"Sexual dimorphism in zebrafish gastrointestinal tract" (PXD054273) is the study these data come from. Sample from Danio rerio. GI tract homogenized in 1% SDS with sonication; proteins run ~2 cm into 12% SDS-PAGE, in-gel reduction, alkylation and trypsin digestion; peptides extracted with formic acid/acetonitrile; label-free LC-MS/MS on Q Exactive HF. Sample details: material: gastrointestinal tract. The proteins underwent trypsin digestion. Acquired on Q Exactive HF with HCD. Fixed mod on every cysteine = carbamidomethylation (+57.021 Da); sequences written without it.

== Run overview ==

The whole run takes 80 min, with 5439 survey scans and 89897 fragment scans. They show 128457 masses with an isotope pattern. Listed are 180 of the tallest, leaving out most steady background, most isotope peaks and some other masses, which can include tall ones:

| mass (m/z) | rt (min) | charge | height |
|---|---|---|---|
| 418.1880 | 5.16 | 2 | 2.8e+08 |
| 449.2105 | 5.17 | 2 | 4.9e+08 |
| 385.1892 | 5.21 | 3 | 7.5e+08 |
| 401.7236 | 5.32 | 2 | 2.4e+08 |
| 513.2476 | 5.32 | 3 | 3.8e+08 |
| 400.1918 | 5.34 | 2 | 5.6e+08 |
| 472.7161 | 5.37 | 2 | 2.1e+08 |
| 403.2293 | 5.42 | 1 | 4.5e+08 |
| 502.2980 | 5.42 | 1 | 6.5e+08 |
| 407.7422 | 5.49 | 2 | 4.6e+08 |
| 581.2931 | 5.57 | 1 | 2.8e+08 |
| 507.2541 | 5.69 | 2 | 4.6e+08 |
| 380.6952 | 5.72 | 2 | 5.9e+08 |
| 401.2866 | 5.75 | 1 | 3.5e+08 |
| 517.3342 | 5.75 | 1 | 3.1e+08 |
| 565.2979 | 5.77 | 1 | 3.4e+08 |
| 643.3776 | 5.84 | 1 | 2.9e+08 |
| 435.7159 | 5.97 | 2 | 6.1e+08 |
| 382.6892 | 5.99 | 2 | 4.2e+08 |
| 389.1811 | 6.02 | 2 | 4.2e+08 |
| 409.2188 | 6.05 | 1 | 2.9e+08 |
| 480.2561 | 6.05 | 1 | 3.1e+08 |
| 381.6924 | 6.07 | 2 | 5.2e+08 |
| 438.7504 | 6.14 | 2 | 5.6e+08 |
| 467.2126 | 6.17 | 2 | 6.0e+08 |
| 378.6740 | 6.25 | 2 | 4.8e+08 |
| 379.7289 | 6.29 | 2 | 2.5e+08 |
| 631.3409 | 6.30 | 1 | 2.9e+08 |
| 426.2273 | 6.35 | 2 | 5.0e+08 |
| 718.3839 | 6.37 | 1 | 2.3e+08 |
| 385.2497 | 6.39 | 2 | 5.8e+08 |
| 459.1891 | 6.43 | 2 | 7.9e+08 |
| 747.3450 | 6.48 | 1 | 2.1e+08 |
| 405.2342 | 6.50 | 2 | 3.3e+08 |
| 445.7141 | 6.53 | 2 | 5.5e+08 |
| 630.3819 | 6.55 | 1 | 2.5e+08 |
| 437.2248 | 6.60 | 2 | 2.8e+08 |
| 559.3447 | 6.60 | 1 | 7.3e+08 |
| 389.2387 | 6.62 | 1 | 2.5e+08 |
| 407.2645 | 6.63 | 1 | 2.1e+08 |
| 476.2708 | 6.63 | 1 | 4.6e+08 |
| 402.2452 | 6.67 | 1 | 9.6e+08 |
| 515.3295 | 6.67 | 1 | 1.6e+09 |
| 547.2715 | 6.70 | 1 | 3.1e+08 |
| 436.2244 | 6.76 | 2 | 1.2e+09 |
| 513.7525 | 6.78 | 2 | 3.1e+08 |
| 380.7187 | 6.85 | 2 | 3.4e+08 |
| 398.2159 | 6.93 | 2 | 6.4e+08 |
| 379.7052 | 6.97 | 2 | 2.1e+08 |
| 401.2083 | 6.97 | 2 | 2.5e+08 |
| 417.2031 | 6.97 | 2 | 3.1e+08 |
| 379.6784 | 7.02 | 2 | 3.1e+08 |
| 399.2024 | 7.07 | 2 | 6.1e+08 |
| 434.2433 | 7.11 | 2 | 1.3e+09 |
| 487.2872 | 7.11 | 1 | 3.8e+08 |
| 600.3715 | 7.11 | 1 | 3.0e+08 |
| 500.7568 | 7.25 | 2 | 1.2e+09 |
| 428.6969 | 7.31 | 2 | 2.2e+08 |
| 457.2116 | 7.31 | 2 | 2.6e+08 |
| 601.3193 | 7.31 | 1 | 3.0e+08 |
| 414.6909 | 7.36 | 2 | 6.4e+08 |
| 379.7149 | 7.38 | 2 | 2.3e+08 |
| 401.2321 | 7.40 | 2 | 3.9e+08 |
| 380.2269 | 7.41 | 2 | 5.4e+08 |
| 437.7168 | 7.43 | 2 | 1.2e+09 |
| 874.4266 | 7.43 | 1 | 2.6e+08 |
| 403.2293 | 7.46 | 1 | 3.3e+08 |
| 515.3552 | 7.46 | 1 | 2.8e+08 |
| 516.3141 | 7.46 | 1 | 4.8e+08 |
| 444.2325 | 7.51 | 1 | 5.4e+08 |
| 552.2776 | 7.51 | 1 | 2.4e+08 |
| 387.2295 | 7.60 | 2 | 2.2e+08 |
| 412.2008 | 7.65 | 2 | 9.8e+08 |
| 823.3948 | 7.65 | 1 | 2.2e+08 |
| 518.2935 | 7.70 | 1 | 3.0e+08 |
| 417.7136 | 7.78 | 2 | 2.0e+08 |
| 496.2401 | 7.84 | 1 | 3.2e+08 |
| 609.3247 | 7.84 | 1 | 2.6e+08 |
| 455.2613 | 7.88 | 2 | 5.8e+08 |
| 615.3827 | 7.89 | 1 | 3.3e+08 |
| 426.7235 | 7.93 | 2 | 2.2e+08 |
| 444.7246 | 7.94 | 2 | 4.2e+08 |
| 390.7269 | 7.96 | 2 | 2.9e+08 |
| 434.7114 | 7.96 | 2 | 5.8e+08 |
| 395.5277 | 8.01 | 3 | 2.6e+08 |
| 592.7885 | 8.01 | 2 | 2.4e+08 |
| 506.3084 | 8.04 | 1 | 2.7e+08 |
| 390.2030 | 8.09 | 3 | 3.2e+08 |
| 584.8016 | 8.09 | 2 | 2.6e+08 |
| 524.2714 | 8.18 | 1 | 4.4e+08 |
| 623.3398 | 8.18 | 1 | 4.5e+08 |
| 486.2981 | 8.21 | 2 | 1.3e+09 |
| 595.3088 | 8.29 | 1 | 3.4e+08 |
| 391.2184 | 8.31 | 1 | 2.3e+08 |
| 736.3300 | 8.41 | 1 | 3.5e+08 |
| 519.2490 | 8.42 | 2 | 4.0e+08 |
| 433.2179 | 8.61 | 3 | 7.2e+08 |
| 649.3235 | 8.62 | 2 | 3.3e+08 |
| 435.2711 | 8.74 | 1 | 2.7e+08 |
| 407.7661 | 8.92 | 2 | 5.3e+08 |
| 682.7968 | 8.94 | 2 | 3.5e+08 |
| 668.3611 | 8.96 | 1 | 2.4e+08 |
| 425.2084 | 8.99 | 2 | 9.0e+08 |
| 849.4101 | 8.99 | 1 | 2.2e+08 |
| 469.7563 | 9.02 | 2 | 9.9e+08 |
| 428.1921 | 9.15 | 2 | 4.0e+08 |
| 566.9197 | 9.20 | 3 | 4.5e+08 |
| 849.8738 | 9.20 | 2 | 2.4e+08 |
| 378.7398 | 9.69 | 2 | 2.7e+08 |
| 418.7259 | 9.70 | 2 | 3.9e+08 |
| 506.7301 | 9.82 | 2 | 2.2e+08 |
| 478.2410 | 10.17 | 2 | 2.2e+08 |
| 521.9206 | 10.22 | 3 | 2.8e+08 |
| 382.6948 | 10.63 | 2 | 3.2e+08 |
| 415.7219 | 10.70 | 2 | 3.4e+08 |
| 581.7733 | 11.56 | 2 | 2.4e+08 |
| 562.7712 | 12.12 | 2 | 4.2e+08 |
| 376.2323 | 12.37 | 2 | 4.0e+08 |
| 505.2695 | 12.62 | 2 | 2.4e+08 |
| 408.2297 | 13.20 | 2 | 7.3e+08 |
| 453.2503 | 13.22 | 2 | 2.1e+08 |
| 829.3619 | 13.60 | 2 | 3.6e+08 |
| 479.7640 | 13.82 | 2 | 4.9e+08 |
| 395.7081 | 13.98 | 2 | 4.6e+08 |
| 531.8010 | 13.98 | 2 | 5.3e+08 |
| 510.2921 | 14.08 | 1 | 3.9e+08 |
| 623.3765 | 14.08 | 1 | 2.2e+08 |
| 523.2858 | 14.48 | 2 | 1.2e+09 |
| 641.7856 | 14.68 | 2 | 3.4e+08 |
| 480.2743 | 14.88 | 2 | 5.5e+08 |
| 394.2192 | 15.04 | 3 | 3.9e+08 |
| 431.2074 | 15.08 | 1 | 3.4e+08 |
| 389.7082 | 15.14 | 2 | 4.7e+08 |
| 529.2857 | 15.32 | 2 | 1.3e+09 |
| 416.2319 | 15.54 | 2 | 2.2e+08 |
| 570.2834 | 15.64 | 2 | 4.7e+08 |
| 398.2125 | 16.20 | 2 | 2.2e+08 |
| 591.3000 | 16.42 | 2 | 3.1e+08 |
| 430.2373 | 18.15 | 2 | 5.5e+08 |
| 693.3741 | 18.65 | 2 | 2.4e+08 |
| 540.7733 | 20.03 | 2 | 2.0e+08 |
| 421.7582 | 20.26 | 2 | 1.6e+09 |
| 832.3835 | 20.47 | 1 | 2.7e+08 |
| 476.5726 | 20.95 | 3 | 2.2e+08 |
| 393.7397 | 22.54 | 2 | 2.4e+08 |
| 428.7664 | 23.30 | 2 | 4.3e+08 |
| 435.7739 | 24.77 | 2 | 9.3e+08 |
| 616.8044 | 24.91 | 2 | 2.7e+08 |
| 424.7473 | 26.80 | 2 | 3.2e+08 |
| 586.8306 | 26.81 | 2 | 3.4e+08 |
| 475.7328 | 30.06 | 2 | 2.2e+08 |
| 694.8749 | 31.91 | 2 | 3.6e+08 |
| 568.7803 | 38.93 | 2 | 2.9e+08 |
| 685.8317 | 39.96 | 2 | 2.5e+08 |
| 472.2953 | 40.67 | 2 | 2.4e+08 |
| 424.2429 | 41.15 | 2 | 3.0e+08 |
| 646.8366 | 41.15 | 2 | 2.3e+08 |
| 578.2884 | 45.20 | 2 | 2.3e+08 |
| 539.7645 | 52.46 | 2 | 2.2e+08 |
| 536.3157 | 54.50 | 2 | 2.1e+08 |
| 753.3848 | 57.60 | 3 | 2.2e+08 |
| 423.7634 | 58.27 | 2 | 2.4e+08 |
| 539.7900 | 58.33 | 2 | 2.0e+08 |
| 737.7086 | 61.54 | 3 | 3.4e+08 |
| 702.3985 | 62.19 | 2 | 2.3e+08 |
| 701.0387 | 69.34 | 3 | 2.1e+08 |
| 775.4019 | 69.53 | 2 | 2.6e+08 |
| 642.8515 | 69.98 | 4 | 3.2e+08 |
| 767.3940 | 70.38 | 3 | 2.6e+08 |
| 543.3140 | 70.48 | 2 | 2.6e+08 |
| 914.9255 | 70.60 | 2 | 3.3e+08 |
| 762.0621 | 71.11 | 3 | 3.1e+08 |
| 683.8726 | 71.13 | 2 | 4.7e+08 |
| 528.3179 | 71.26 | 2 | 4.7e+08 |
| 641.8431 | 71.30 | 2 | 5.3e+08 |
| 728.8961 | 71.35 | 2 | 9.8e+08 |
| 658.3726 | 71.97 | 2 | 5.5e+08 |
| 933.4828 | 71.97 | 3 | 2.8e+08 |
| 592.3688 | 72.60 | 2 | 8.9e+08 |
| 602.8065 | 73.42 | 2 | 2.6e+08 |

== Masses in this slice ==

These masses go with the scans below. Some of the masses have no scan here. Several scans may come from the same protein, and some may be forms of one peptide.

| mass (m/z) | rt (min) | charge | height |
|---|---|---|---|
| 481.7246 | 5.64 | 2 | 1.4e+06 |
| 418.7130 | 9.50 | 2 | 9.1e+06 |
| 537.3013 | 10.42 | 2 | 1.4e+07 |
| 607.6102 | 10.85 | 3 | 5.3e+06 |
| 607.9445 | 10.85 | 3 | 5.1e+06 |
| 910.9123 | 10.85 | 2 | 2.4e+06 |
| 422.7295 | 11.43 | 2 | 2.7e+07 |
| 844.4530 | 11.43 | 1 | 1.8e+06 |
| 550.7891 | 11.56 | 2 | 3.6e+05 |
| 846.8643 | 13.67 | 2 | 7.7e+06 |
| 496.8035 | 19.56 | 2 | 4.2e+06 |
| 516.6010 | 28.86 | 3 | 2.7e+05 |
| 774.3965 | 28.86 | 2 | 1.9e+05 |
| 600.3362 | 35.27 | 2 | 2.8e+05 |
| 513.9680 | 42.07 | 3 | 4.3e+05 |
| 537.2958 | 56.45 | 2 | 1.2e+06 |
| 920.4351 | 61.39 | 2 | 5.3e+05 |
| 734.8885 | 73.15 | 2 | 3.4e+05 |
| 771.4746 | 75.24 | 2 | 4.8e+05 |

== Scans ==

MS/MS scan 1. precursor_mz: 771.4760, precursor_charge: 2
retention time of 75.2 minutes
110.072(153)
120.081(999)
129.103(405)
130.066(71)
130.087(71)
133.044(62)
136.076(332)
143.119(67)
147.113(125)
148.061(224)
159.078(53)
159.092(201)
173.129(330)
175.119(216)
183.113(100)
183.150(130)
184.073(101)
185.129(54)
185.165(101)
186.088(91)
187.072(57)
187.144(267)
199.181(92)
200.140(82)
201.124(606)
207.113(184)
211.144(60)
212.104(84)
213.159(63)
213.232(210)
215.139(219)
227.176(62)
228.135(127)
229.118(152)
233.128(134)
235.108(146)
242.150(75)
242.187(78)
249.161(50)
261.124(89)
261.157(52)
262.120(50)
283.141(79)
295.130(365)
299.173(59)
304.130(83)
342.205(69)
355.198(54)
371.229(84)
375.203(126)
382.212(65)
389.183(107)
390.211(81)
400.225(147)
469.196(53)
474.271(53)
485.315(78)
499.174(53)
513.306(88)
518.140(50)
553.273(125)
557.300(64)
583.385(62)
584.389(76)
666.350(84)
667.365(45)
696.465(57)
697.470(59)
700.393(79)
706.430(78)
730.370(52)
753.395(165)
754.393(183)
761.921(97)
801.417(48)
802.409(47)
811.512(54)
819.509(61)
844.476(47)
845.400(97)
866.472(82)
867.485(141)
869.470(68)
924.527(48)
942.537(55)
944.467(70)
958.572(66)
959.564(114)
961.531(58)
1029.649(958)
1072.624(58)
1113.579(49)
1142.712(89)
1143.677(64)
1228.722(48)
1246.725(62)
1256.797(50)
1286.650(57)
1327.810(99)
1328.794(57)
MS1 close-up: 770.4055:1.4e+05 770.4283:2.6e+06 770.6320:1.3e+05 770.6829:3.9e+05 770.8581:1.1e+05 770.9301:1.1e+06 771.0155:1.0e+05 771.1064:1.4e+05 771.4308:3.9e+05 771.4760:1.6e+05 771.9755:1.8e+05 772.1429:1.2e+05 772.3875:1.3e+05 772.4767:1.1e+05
Suggested sequence: TIANLPIIGTFLIR [near certain, 99%]
Ion assignments: 120.081 imm F; 175.119 y1; 187.144 a2; 215.139 b2; 299.173 int(IAN); 382.212 b4-H2O; 400.225 b4; 513.306 b5; 706.430 y6; 819.509 y7; 1029.649 y9; 1142.712 y10; 1256.797 y11; 1327.810 y12
Likely co-fragmented peptide: LKEIVLNFLSSFE [z=2] - 148.061 y1; 242.187 b2; 295.130 y2; 371.229 b3; 469.196 y4; 583.385 b5; 696.465 b6

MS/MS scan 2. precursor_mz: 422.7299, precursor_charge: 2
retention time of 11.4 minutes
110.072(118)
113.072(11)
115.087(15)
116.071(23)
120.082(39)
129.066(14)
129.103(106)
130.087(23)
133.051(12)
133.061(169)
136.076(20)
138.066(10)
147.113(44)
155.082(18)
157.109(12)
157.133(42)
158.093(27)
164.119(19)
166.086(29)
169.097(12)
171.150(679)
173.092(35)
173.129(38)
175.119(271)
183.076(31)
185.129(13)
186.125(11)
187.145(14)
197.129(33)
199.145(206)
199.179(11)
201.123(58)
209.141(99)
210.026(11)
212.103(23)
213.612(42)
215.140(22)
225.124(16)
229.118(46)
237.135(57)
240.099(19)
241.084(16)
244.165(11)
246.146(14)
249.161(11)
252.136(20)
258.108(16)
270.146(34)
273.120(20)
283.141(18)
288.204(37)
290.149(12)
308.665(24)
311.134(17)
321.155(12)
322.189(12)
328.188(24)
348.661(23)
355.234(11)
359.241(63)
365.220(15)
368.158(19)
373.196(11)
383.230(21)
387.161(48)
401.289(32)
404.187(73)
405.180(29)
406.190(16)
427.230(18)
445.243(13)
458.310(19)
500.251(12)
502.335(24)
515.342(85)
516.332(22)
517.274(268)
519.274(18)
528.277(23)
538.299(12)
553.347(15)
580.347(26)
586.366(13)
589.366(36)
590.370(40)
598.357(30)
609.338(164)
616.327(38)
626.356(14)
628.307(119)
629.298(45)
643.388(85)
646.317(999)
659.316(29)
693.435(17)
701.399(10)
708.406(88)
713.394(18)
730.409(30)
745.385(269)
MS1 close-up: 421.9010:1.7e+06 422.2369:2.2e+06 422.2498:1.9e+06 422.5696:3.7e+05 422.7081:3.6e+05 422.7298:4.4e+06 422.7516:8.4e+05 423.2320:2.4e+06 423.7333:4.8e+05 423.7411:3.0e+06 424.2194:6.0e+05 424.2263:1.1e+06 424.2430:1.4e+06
Suggested sequence: VVELNDR [very likely, 95%]
Ion assignments: 157.109 y1-H2O; 158.093 y1-NH3; 171.150 a2; 175.119 y1; 199.145 b2; 201.123 int(VE-CO); 229.118 int(VE); 273.120 y2-NH3; 290.149 y2; 328.188 b3; 373.196 y6++; 387.161 y3-NH3; 404.187 y3; 500.251 y4-NH3; 517.274 y4; 628.307 y5-H2O; 646.317 y5; 745.385 y6

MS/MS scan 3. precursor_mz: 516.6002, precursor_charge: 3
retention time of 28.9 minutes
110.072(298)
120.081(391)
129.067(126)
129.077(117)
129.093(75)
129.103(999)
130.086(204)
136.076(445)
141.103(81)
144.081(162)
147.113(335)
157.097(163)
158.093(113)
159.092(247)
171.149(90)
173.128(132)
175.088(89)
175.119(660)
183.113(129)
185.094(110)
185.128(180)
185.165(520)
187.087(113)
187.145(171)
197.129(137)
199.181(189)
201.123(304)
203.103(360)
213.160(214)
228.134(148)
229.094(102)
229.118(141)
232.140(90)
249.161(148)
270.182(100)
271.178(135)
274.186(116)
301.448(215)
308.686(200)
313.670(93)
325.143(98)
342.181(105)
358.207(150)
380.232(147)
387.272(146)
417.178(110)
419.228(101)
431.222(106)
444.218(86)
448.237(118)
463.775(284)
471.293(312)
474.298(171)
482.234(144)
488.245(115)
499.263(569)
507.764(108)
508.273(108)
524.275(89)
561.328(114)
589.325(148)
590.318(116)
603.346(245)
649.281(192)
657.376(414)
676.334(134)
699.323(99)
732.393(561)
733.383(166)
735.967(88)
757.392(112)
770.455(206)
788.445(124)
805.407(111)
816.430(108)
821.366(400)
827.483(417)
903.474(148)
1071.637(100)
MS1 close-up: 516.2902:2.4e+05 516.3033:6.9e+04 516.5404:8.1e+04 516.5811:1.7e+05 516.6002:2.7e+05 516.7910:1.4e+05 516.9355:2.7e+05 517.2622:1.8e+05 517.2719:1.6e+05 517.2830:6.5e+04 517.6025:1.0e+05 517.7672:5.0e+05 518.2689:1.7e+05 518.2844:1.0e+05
Suggested sequence: KNINCSVEESLVR [very likely, 90%]
Ion assignments: 158.093 y1-NH3; 175.119 y1; 274.186 y2; 387.272 y3; 474.298 y4; 603.346 y5; 699.323 b6-H2O; 732.393 y6

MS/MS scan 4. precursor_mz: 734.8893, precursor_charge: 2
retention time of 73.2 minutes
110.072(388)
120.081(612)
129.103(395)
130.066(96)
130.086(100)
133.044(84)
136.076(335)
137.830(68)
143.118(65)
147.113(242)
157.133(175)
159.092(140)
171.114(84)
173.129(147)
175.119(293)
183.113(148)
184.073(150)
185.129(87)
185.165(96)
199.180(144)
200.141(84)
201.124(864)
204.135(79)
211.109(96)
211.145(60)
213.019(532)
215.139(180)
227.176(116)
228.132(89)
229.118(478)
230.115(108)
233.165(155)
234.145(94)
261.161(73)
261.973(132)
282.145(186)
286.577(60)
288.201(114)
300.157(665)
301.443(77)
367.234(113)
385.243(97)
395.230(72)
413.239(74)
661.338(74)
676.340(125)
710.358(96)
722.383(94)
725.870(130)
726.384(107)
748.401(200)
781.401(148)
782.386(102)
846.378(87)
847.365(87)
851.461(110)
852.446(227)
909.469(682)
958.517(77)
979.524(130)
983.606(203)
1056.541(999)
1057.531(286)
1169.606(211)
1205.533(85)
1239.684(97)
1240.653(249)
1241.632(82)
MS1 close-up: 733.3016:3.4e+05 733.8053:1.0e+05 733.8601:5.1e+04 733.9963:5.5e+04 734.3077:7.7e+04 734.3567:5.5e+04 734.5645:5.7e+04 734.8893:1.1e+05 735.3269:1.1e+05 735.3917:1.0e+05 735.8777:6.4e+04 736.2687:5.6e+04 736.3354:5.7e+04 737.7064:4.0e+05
Suggested sequence: EVAIFGAASELFSK [near certain, 99%]
Ion assignments: 120.081 imm F; 129.103 y1-H2O; 130.086 y1-NH3; 143.118 int(VA-CO); 147.113 y1; 157.133 int(AI-CO); 171.114 int(VA); 185.129 int(AI); 201.124 a2; 211.109 b2-H2O; 229.118 b2; 230.115 int(AAS); 233.165 int(IF-CO); 234.145 y2; 261.161 int(IF); 282.145 b3-H2O; 300.157 b3; 385.243 a4; 395.230 b4-H2O; 413.239 b4; 726.384 p-NH3++; 781.401 y7; 852.446 y8; 909.469 y9; 1056.541 y10; 1169.606 y11; 1240.653 y12

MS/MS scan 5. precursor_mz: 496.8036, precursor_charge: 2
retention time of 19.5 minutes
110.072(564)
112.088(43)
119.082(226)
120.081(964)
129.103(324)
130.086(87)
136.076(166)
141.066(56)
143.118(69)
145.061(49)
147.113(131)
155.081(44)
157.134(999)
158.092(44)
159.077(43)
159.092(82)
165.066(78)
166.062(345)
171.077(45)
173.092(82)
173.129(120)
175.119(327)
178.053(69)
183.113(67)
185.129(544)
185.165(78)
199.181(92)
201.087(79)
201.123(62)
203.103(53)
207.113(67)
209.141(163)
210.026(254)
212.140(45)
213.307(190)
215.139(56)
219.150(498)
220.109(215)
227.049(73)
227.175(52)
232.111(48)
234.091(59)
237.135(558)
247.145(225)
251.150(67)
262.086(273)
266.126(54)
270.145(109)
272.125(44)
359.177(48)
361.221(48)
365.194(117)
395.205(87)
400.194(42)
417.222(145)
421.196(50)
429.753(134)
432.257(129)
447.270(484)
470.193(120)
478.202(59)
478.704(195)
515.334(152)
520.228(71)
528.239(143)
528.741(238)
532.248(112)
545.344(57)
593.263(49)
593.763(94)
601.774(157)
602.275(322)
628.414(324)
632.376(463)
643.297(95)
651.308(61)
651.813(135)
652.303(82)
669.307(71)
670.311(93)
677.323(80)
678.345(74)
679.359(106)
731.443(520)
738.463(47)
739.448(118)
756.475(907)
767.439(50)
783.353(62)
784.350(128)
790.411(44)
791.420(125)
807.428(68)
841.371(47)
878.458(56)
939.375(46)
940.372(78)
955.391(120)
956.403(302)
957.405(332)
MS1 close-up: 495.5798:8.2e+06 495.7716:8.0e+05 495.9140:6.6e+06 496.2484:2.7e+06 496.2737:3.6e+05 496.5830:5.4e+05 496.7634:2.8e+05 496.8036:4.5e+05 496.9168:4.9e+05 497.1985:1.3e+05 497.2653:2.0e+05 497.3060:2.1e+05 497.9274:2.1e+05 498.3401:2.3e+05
Suggested sequence: VHQILNLR [near certain, 99%]
Ion assignments: 110.072 imm H; 112.088 imm R-NH3; 158.092 y1-NH3; 175.119 y1; 209.141 a2; 237.135 b2; 365.194 b3; 447.270 y7++; 515.334 y4; 628.414 y5; 739.448 y6-NH3; 756.475 y6

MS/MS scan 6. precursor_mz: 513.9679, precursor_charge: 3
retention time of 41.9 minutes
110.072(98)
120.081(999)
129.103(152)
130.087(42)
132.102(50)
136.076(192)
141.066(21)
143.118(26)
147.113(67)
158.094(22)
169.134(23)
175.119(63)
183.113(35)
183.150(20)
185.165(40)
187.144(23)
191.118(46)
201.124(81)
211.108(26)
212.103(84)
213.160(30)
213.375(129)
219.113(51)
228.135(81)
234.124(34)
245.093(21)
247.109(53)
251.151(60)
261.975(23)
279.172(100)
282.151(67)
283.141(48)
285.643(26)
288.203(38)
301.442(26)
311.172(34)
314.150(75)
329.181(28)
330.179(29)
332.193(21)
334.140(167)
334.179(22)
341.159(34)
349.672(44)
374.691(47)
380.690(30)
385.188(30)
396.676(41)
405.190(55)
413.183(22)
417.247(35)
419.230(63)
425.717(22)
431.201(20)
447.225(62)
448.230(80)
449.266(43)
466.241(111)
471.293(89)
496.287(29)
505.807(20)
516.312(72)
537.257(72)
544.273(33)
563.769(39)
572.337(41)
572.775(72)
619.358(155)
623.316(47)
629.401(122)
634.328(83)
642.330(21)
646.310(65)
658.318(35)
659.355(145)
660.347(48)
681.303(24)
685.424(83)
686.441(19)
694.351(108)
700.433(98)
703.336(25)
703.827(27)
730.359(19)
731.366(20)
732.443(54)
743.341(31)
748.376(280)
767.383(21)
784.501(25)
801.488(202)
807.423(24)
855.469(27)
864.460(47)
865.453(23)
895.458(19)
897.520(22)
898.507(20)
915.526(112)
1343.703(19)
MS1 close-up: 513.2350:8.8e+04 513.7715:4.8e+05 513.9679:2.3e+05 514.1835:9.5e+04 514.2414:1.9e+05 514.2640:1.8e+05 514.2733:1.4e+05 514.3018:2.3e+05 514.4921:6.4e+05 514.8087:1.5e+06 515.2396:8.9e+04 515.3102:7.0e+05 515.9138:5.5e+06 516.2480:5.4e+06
Suggested sequence: KPGVNYPVLTPNLK [very likely, 90%]
Ion assignments: 129.103 y1-H2O; 130.087 y1-NH3; 136.076 imm Y; 147.113 y1; 183.113 b4-NH3++; 330.179 b6++; 419.230 b8-H2O++; 471.293 y4; 496.287 b5; 572.337 y5; 642.330 b6-NH3; 659.355 b6; 685.424 y6; 784.501 y7; 855.469 b8
Likely co-fragmented peptide: INTALVELR [z=2] - 175.119 y1; 228.135 b2; 288.203 y2; 329.181 b3; 417.247 y3; 516.312 y4; 629.401 y5; 700.433 y6; 801.488 y7; 915.526 y8

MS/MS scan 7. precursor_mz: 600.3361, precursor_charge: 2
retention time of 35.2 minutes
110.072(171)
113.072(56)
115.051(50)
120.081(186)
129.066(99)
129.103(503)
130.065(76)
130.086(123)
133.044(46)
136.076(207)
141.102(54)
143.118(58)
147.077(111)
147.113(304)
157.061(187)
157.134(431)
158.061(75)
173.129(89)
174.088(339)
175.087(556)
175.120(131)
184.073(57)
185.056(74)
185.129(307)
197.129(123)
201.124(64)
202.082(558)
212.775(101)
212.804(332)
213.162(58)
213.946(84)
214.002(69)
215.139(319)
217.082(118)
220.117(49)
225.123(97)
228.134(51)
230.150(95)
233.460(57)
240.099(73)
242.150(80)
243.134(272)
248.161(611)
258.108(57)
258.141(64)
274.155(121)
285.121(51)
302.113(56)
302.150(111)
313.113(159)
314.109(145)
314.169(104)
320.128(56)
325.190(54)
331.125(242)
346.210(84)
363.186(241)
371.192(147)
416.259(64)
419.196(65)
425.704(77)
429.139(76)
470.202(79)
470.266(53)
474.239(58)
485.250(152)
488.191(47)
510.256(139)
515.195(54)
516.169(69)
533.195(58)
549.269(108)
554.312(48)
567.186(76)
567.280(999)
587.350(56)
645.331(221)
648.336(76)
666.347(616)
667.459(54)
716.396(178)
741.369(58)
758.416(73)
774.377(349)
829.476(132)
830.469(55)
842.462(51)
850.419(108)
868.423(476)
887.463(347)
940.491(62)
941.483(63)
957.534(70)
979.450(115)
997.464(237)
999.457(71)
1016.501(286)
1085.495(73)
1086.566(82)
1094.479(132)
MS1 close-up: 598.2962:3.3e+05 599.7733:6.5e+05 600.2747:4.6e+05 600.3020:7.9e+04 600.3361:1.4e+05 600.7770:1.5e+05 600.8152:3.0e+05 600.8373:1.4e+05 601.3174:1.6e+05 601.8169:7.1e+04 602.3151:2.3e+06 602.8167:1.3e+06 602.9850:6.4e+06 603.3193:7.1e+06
Suggested sequence: LEQLEQLAQK [very likely, 90%]
Ion assignments: 129.103 y1-H2O; 130.086 y1-NH3; 147.113 y1; 215.139 a2; 225.123 b2-H2O; 243.134 b2; 258.141 y2-NH3; 346.210 y3; 371.192 b3; 470.266 y8-H2O++; 587.350 y5; 716.396 y6; 741.369 b6; 829.476 y7; 957.534 y8; 1086.566 y9

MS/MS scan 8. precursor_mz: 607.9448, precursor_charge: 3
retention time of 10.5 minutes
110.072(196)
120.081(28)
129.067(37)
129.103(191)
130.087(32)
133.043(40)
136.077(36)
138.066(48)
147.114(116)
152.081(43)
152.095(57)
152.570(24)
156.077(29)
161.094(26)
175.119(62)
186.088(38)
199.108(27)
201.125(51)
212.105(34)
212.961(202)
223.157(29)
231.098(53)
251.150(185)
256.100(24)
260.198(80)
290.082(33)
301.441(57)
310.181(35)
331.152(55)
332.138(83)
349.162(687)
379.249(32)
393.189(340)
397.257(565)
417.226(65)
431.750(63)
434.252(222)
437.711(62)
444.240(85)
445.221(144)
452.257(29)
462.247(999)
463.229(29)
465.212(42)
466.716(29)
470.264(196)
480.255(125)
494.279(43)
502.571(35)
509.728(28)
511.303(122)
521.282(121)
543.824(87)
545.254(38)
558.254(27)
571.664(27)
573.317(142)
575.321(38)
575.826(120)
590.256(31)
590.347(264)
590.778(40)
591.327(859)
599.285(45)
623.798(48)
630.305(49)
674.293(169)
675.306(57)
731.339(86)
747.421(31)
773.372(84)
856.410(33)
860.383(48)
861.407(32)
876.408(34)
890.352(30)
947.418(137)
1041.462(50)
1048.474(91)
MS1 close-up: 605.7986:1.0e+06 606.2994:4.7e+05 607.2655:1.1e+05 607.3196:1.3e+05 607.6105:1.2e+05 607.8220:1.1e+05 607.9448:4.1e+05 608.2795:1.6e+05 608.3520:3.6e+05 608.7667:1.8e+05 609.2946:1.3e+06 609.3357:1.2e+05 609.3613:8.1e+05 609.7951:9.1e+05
Suggested sequence: KAGGACEVTSETCPPEK picked at isotope +1 [very likely, 90%]
Ion assignments: 120.081 b3-H2O++; 129.103 y1-H2O; 130.087 y1-NH3; 133.043 imm C(cam); 147.114 y1; 437.711 b9++; 452.257 y4-H2O; 465.212 y8-H2O++; 470.264 y4; 545.254 b6; 630.305 y5; 674.293 b7; 731.339 y6; 773.372 b8; 856.410 b9-H2O; 860.383 y7; 947.418 y8; 1048.474 y9

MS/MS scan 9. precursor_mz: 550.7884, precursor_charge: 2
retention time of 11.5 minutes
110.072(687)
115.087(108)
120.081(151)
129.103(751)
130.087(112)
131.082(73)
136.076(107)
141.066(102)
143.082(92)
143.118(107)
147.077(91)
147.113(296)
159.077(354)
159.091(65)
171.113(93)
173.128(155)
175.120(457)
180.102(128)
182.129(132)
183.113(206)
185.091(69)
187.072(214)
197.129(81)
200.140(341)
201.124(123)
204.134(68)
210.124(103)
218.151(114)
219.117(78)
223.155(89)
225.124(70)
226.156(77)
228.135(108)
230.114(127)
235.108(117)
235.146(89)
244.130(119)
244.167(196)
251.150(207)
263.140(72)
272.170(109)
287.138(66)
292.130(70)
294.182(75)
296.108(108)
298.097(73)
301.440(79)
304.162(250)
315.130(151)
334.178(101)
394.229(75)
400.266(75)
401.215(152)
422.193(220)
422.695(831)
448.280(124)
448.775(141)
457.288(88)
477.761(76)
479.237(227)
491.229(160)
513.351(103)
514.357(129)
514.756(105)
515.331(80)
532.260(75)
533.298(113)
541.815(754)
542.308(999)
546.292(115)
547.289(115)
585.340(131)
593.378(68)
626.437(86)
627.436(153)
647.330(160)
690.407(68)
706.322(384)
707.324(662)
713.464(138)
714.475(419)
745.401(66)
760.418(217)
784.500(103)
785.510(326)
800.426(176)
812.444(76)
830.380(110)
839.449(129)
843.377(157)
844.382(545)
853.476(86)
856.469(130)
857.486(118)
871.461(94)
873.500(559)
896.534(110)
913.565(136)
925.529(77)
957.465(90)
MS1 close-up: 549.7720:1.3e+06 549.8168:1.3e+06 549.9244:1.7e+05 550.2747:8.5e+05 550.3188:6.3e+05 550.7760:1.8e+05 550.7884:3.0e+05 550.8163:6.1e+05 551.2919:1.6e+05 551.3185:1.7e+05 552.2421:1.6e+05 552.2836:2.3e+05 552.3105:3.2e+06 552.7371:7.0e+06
Suggested sequence: SAAASQALPER [very likely, 85%]
Ion assignments: 131.082 a2; 141.066 b2-H2O; 159.077 b2; 175.120 y1; 230.114 b3; 287.138 y2-NH3; 304.162 y2; 401.215 y3; 585.340 y5; 800.426 y7; 871.461 y8

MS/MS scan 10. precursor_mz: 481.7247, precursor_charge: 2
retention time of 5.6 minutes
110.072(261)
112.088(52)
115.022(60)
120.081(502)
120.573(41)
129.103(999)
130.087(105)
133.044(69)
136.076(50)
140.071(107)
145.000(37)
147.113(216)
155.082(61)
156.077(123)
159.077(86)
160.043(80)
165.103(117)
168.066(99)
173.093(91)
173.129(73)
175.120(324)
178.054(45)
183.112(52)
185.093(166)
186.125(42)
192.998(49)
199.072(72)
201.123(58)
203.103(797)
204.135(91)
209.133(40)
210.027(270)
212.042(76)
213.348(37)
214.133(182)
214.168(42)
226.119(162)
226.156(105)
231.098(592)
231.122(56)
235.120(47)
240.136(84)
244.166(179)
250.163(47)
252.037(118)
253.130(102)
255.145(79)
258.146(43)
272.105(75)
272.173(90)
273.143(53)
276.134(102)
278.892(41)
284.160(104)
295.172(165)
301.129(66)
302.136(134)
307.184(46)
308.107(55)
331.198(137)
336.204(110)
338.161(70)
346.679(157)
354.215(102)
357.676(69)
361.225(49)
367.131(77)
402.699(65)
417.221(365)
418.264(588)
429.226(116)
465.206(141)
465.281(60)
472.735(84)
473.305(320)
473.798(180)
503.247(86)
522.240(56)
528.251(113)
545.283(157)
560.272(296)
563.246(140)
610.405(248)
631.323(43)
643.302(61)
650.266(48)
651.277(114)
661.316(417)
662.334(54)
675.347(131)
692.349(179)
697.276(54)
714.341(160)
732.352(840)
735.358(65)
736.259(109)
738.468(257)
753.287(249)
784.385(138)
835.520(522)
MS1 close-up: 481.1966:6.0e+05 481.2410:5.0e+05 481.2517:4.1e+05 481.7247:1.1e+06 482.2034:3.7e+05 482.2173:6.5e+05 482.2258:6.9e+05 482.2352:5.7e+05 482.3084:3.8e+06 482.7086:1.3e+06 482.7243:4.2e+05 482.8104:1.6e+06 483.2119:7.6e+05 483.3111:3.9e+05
Suggested sequence: TEATGGDSPK [near certain, 99%]
Ion assignments: 129.103 y1-H2O; 130.087 y1-NH3; 147.113 y1; 203.103 a2; 226.156 y2-H2O; 231.098 b2; 244.166 y2; 302.136 b3; 331.198 y3; 357.676 y8-H2O++; 503.247 y5; 560.272 y6; 643.302 y7-H2O; 661.316 y7; 714.341 y8-H2O; 732.352 y8

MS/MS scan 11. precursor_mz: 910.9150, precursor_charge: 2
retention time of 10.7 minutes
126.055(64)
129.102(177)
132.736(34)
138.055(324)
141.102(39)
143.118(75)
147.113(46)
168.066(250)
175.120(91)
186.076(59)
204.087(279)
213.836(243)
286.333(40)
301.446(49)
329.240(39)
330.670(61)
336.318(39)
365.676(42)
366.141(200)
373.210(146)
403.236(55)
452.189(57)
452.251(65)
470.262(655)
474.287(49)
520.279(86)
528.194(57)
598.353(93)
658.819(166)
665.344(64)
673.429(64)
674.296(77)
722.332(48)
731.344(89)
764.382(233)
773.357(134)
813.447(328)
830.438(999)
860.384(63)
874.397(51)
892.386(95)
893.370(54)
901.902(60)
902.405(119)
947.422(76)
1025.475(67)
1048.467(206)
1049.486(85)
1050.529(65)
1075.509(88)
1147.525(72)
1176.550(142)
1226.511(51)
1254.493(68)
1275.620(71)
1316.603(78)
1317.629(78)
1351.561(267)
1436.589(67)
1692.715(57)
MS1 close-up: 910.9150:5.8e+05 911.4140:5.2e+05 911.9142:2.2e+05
Suggested sequence: KAGGACEVTSETCPPEK [near certain, 99%]
Ion assignments: 129.102 y1-H2O; 147.113 y1; 373.210 y3; 452.251 y4-H2O; 470.262 y4; 674.296 b7; 731.344 y6; 773.357 b8; 860.384 y7; 874.397 b9; 901.902 p-H2O++; 902.405 p-NH3++; 947.422 y8; 1048.467 y9; 1147.525 y10; 1351.561 b13; 1436.589 y12; 1692.715 y16

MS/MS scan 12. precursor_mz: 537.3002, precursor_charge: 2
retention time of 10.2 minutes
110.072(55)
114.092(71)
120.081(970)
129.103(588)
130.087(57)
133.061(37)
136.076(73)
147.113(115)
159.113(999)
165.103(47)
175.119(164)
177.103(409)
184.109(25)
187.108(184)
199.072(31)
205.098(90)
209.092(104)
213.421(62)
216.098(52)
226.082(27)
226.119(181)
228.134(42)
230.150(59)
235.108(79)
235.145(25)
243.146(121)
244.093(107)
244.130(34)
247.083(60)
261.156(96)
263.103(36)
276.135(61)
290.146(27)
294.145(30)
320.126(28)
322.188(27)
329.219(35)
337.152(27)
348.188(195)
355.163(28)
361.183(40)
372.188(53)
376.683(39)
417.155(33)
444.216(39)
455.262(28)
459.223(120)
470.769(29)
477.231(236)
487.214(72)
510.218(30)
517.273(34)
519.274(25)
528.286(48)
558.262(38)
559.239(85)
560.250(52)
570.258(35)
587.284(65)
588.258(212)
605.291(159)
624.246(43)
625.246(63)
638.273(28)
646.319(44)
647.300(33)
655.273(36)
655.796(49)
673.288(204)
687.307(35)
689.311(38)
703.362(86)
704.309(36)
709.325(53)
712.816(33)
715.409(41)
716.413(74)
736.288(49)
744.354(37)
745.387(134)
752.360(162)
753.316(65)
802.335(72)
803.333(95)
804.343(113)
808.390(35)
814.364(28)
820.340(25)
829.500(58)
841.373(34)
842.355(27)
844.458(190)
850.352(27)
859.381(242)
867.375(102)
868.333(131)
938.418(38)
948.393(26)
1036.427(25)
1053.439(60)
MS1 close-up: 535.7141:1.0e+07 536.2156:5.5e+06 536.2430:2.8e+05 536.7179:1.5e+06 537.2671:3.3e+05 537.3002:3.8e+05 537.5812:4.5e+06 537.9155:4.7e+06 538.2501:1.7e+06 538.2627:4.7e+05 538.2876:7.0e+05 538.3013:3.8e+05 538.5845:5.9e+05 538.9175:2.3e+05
Compared with scan 2, the neutral mass is about 229.14 Da heavier. Recurring here: scan 2's y1, y2, y4, y5 and y6.
Suggested sequence: TKVVELNDR [very likely, 90%]
Ion assignments: 175.119 y1; 230.150 b2; 290.146 y2; 329.219 b3; 517.273 y4; 646.319 y5; 745.387 y6; 844.458 y7
Likely co-fragmented peptide: SVNKEDADFQESNK [z=3] - 147.113 y1; 187.108 b2; 261.156 y2; 348.188 y3; 477.231 y4; 605.291 y5; 744.354 b7; 752.360 y6; 859.381 b8; 938.418 y8

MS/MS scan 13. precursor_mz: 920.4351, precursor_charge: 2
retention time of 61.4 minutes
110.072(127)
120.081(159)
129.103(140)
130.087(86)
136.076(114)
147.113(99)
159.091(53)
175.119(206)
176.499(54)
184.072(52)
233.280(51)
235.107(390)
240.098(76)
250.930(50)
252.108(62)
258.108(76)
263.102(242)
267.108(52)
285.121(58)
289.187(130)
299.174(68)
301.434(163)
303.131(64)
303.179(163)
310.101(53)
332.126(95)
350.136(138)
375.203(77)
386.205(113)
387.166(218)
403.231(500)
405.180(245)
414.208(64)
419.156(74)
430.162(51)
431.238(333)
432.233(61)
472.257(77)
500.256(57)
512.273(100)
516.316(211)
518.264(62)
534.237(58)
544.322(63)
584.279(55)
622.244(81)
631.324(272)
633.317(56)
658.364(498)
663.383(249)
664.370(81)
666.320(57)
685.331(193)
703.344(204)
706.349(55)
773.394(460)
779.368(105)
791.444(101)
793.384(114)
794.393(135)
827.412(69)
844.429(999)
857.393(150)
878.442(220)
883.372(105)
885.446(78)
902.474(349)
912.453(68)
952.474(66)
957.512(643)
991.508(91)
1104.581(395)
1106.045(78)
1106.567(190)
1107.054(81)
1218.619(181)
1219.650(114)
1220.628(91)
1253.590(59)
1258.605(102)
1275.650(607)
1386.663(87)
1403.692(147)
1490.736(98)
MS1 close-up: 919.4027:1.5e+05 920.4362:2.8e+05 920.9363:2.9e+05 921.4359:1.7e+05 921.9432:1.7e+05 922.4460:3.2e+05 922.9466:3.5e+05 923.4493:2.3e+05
Suggested sequence: DFSSQGNFLADNIQQR [near certain, 99%]
Ion assignments: 120.081 imm F; 175.119 y1; 235.107 a2; 263.102 b2; 285.121 int(SSQ-H2O); 303.131 int(SSQ); 303.179 y2; 332.126 b3-H2O; 350.136 b3; 375.203 int(NFL); 414.208 y3-NH3; 419.156 b4-H2O; 431.238 y3; 544.322 y4; 622.244 b6; 658.364 y5; 773.394 y6; 827.412 y7-NH3; 844.429 y7; 883.372 b8; 957.512 y8; 1104.581 y9; 1218.619 y10; 1258.605 y11-NH3; 1275.650 y11; 1386.663 y12-NH3; 1403.692 y12; 1490.736 y13

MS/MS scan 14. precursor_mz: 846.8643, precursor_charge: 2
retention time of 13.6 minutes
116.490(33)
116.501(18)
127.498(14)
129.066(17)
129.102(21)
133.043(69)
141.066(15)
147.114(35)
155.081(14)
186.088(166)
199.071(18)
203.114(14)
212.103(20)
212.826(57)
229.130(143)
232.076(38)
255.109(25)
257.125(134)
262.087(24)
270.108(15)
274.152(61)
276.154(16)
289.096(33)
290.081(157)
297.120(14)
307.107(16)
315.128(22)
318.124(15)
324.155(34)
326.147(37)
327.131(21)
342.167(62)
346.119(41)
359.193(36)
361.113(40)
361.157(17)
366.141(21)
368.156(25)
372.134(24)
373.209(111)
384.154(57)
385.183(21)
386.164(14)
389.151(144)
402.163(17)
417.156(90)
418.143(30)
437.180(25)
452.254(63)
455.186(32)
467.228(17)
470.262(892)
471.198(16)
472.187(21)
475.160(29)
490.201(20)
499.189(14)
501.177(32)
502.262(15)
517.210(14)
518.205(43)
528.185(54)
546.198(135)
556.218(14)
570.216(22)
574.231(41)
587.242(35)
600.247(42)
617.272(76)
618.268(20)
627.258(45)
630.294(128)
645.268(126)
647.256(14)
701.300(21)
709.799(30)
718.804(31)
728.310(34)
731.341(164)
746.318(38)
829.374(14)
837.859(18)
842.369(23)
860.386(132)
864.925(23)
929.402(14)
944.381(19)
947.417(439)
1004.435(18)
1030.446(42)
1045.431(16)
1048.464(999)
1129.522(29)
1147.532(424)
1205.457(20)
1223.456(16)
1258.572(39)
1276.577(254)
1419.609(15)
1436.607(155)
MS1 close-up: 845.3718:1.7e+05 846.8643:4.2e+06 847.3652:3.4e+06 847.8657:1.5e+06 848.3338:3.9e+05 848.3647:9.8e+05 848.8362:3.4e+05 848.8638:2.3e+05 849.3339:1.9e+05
Compared with scan 11, the neutral mass is about 128.10 Da lighter. The peaks in common include scan 11's y3, y4, y6, y7, y8, y9, y10 and y12. Moved by the same mass: that scan's b7 to 546.198 (b6 here), b8 to 645.268 (b7 here).
Suggested sequence: AGGACEVTSETCPPEK [near certain, 99%]
Ion assignments: 129.066 b2; 129.102 y1-H2O; 133.043 imm C(cam); 147.114 y1; 186.088 b3; 229.130 a4; 232.076 int(AC); 257.125 b4; 262.087 int(TC); 276.154 y2; 289.096 int(GAC); 290.081 int(CE); 324.155 int(PPE); 346.119 int(GGAC); 373.209 y3; 389.151 int(CEV); 417.156 b5; 418.143 int(GACE); 452.254 y4-H2O; 470.262 y4; 490.201 int(CEVT); 518.205 a6; 528.185 b6-H2O; 546.198 b6; 617.272 a7; 627.258 b7-H2O; 630.294 y5; 645.268 b7; 709.799 y12-H2O++; 718.804 y12++; 728.310 b8-H2O; 731.341 y6; 746.318 b8; 837.859 p-H2O++; 842.369 y7-H2O; 860.386 y7; 929.402 y8-H2O; 944.381 b10-H2O; 947.417 y8; 1030.446 y9-H2O; 1045.431 b11-H2O; 1048.464 y9; 1129.522 y10-H2O; 1147.532 y10; 1205.457 b12-H2O; 1258.572 y11-H2O; 1276.577 y11; 1436.607 y12

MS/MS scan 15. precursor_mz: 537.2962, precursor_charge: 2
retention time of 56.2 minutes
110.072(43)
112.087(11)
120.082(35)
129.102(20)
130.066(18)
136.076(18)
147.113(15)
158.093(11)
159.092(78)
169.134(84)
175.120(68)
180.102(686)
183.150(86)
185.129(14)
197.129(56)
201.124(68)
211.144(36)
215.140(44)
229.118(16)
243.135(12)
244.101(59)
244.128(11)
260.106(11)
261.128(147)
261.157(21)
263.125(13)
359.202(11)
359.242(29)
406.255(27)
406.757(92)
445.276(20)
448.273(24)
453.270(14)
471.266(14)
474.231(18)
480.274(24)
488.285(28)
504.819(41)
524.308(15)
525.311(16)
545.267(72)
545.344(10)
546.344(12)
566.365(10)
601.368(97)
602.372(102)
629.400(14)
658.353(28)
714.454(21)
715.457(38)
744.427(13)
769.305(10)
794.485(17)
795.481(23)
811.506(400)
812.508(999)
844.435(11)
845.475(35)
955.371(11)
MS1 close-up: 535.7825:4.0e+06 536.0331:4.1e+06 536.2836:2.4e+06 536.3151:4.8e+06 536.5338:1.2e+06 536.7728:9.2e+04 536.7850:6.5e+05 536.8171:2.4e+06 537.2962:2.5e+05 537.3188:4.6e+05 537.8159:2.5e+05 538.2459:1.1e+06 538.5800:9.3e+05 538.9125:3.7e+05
Suggested sequence: DLTDALGQIK [very likely, 90%]
Ion assignments: 129.102 y1-H2O; 147.113 y1; 201.124 a2; 229.118 b2; 445.276 y4; 471.266 y9-NH3++; 629.400 y6; 744.427 y7; 845.475 y8

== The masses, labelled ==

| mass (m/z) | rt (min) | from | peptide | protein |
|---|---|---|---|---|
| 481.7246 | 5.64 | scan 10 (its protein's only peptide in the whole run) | TEATGGDSPK | foxk1 (rests on one peptide) |
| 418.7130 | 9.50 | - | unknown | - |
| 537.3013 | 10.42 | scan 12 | TKVVELNDR | sptbn5 |
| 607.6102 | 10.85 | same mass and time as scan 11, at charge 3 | KAGGACEVTSETCPPEK | ly97.3 |
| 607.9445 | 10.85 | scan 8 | KAGGACEVTSETCPPEK picked at isotope +1 | ly97.3 |
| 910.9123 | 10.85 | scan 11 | KAGGACEVTSETCPPEK | ly97.3 |
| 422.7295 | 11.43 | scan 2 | VVELNDR | sptbn5 |
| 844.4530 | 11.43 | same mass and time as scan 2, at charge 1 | VVELNDR | sptbn5 |
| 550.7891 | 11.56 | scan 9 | SAAASQALPER | hmgcl |
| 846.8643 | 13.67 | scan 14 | AGGACEVTSETCPPEK | ly97.3 |
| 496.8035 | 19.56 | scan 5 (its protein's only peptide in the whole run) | VHQILNLR | ctnnbl1 (rests on one peptide) |
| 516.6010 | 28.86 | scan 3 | KNINCSVEESLVR | hmgcl |
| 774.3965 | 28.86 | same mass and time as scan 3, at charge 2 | KNINCSVEESLVR | hmgcl |
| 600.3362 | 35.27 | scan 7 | LEQLEQLAQK | sptbn5 |
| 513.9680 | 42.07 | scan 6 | KPGVNYPVLTPNLK | hmgcl |
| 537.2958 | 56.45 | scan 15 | DLTDALGQIK | sptbn5 |
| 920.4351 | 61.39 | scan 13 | DFSSQGNFLADNIQQR | sptbn5 |
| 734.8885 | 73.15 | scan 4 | EVAIFGAASELFSK | hmgcl |
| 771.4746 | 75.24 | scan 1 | TIANLPIIGTFLIR | si:dkey-58f10.7 |

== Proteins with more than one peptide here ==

- Scans 2, 7, 12, 13 and 15: 5 peptides of Spectrin beta chain, non-erythrocytic 5 isoform X1 (sptbn5, A0AB32T6Z4). These scans cover residues 293-301, 390-399, 1915-1924 and 2933-2948 of its 4133 residues.
- Scans 3, 4, 6 and 9: 4 peptides of hydroxymethylglutaryl-CoA lyase (hmgcl, Q7ZV32). These scans cover residues 37-47, 113-126 and 138-164 of its 340 residues.
- Scans 8, 11 and 14: 2 peptides of Cocaine-and amphetamine-regulated transcript protein-like 1 (ly97.3, A0A2R8RTX1). These scans cover residues 30-46 of its 94 residues.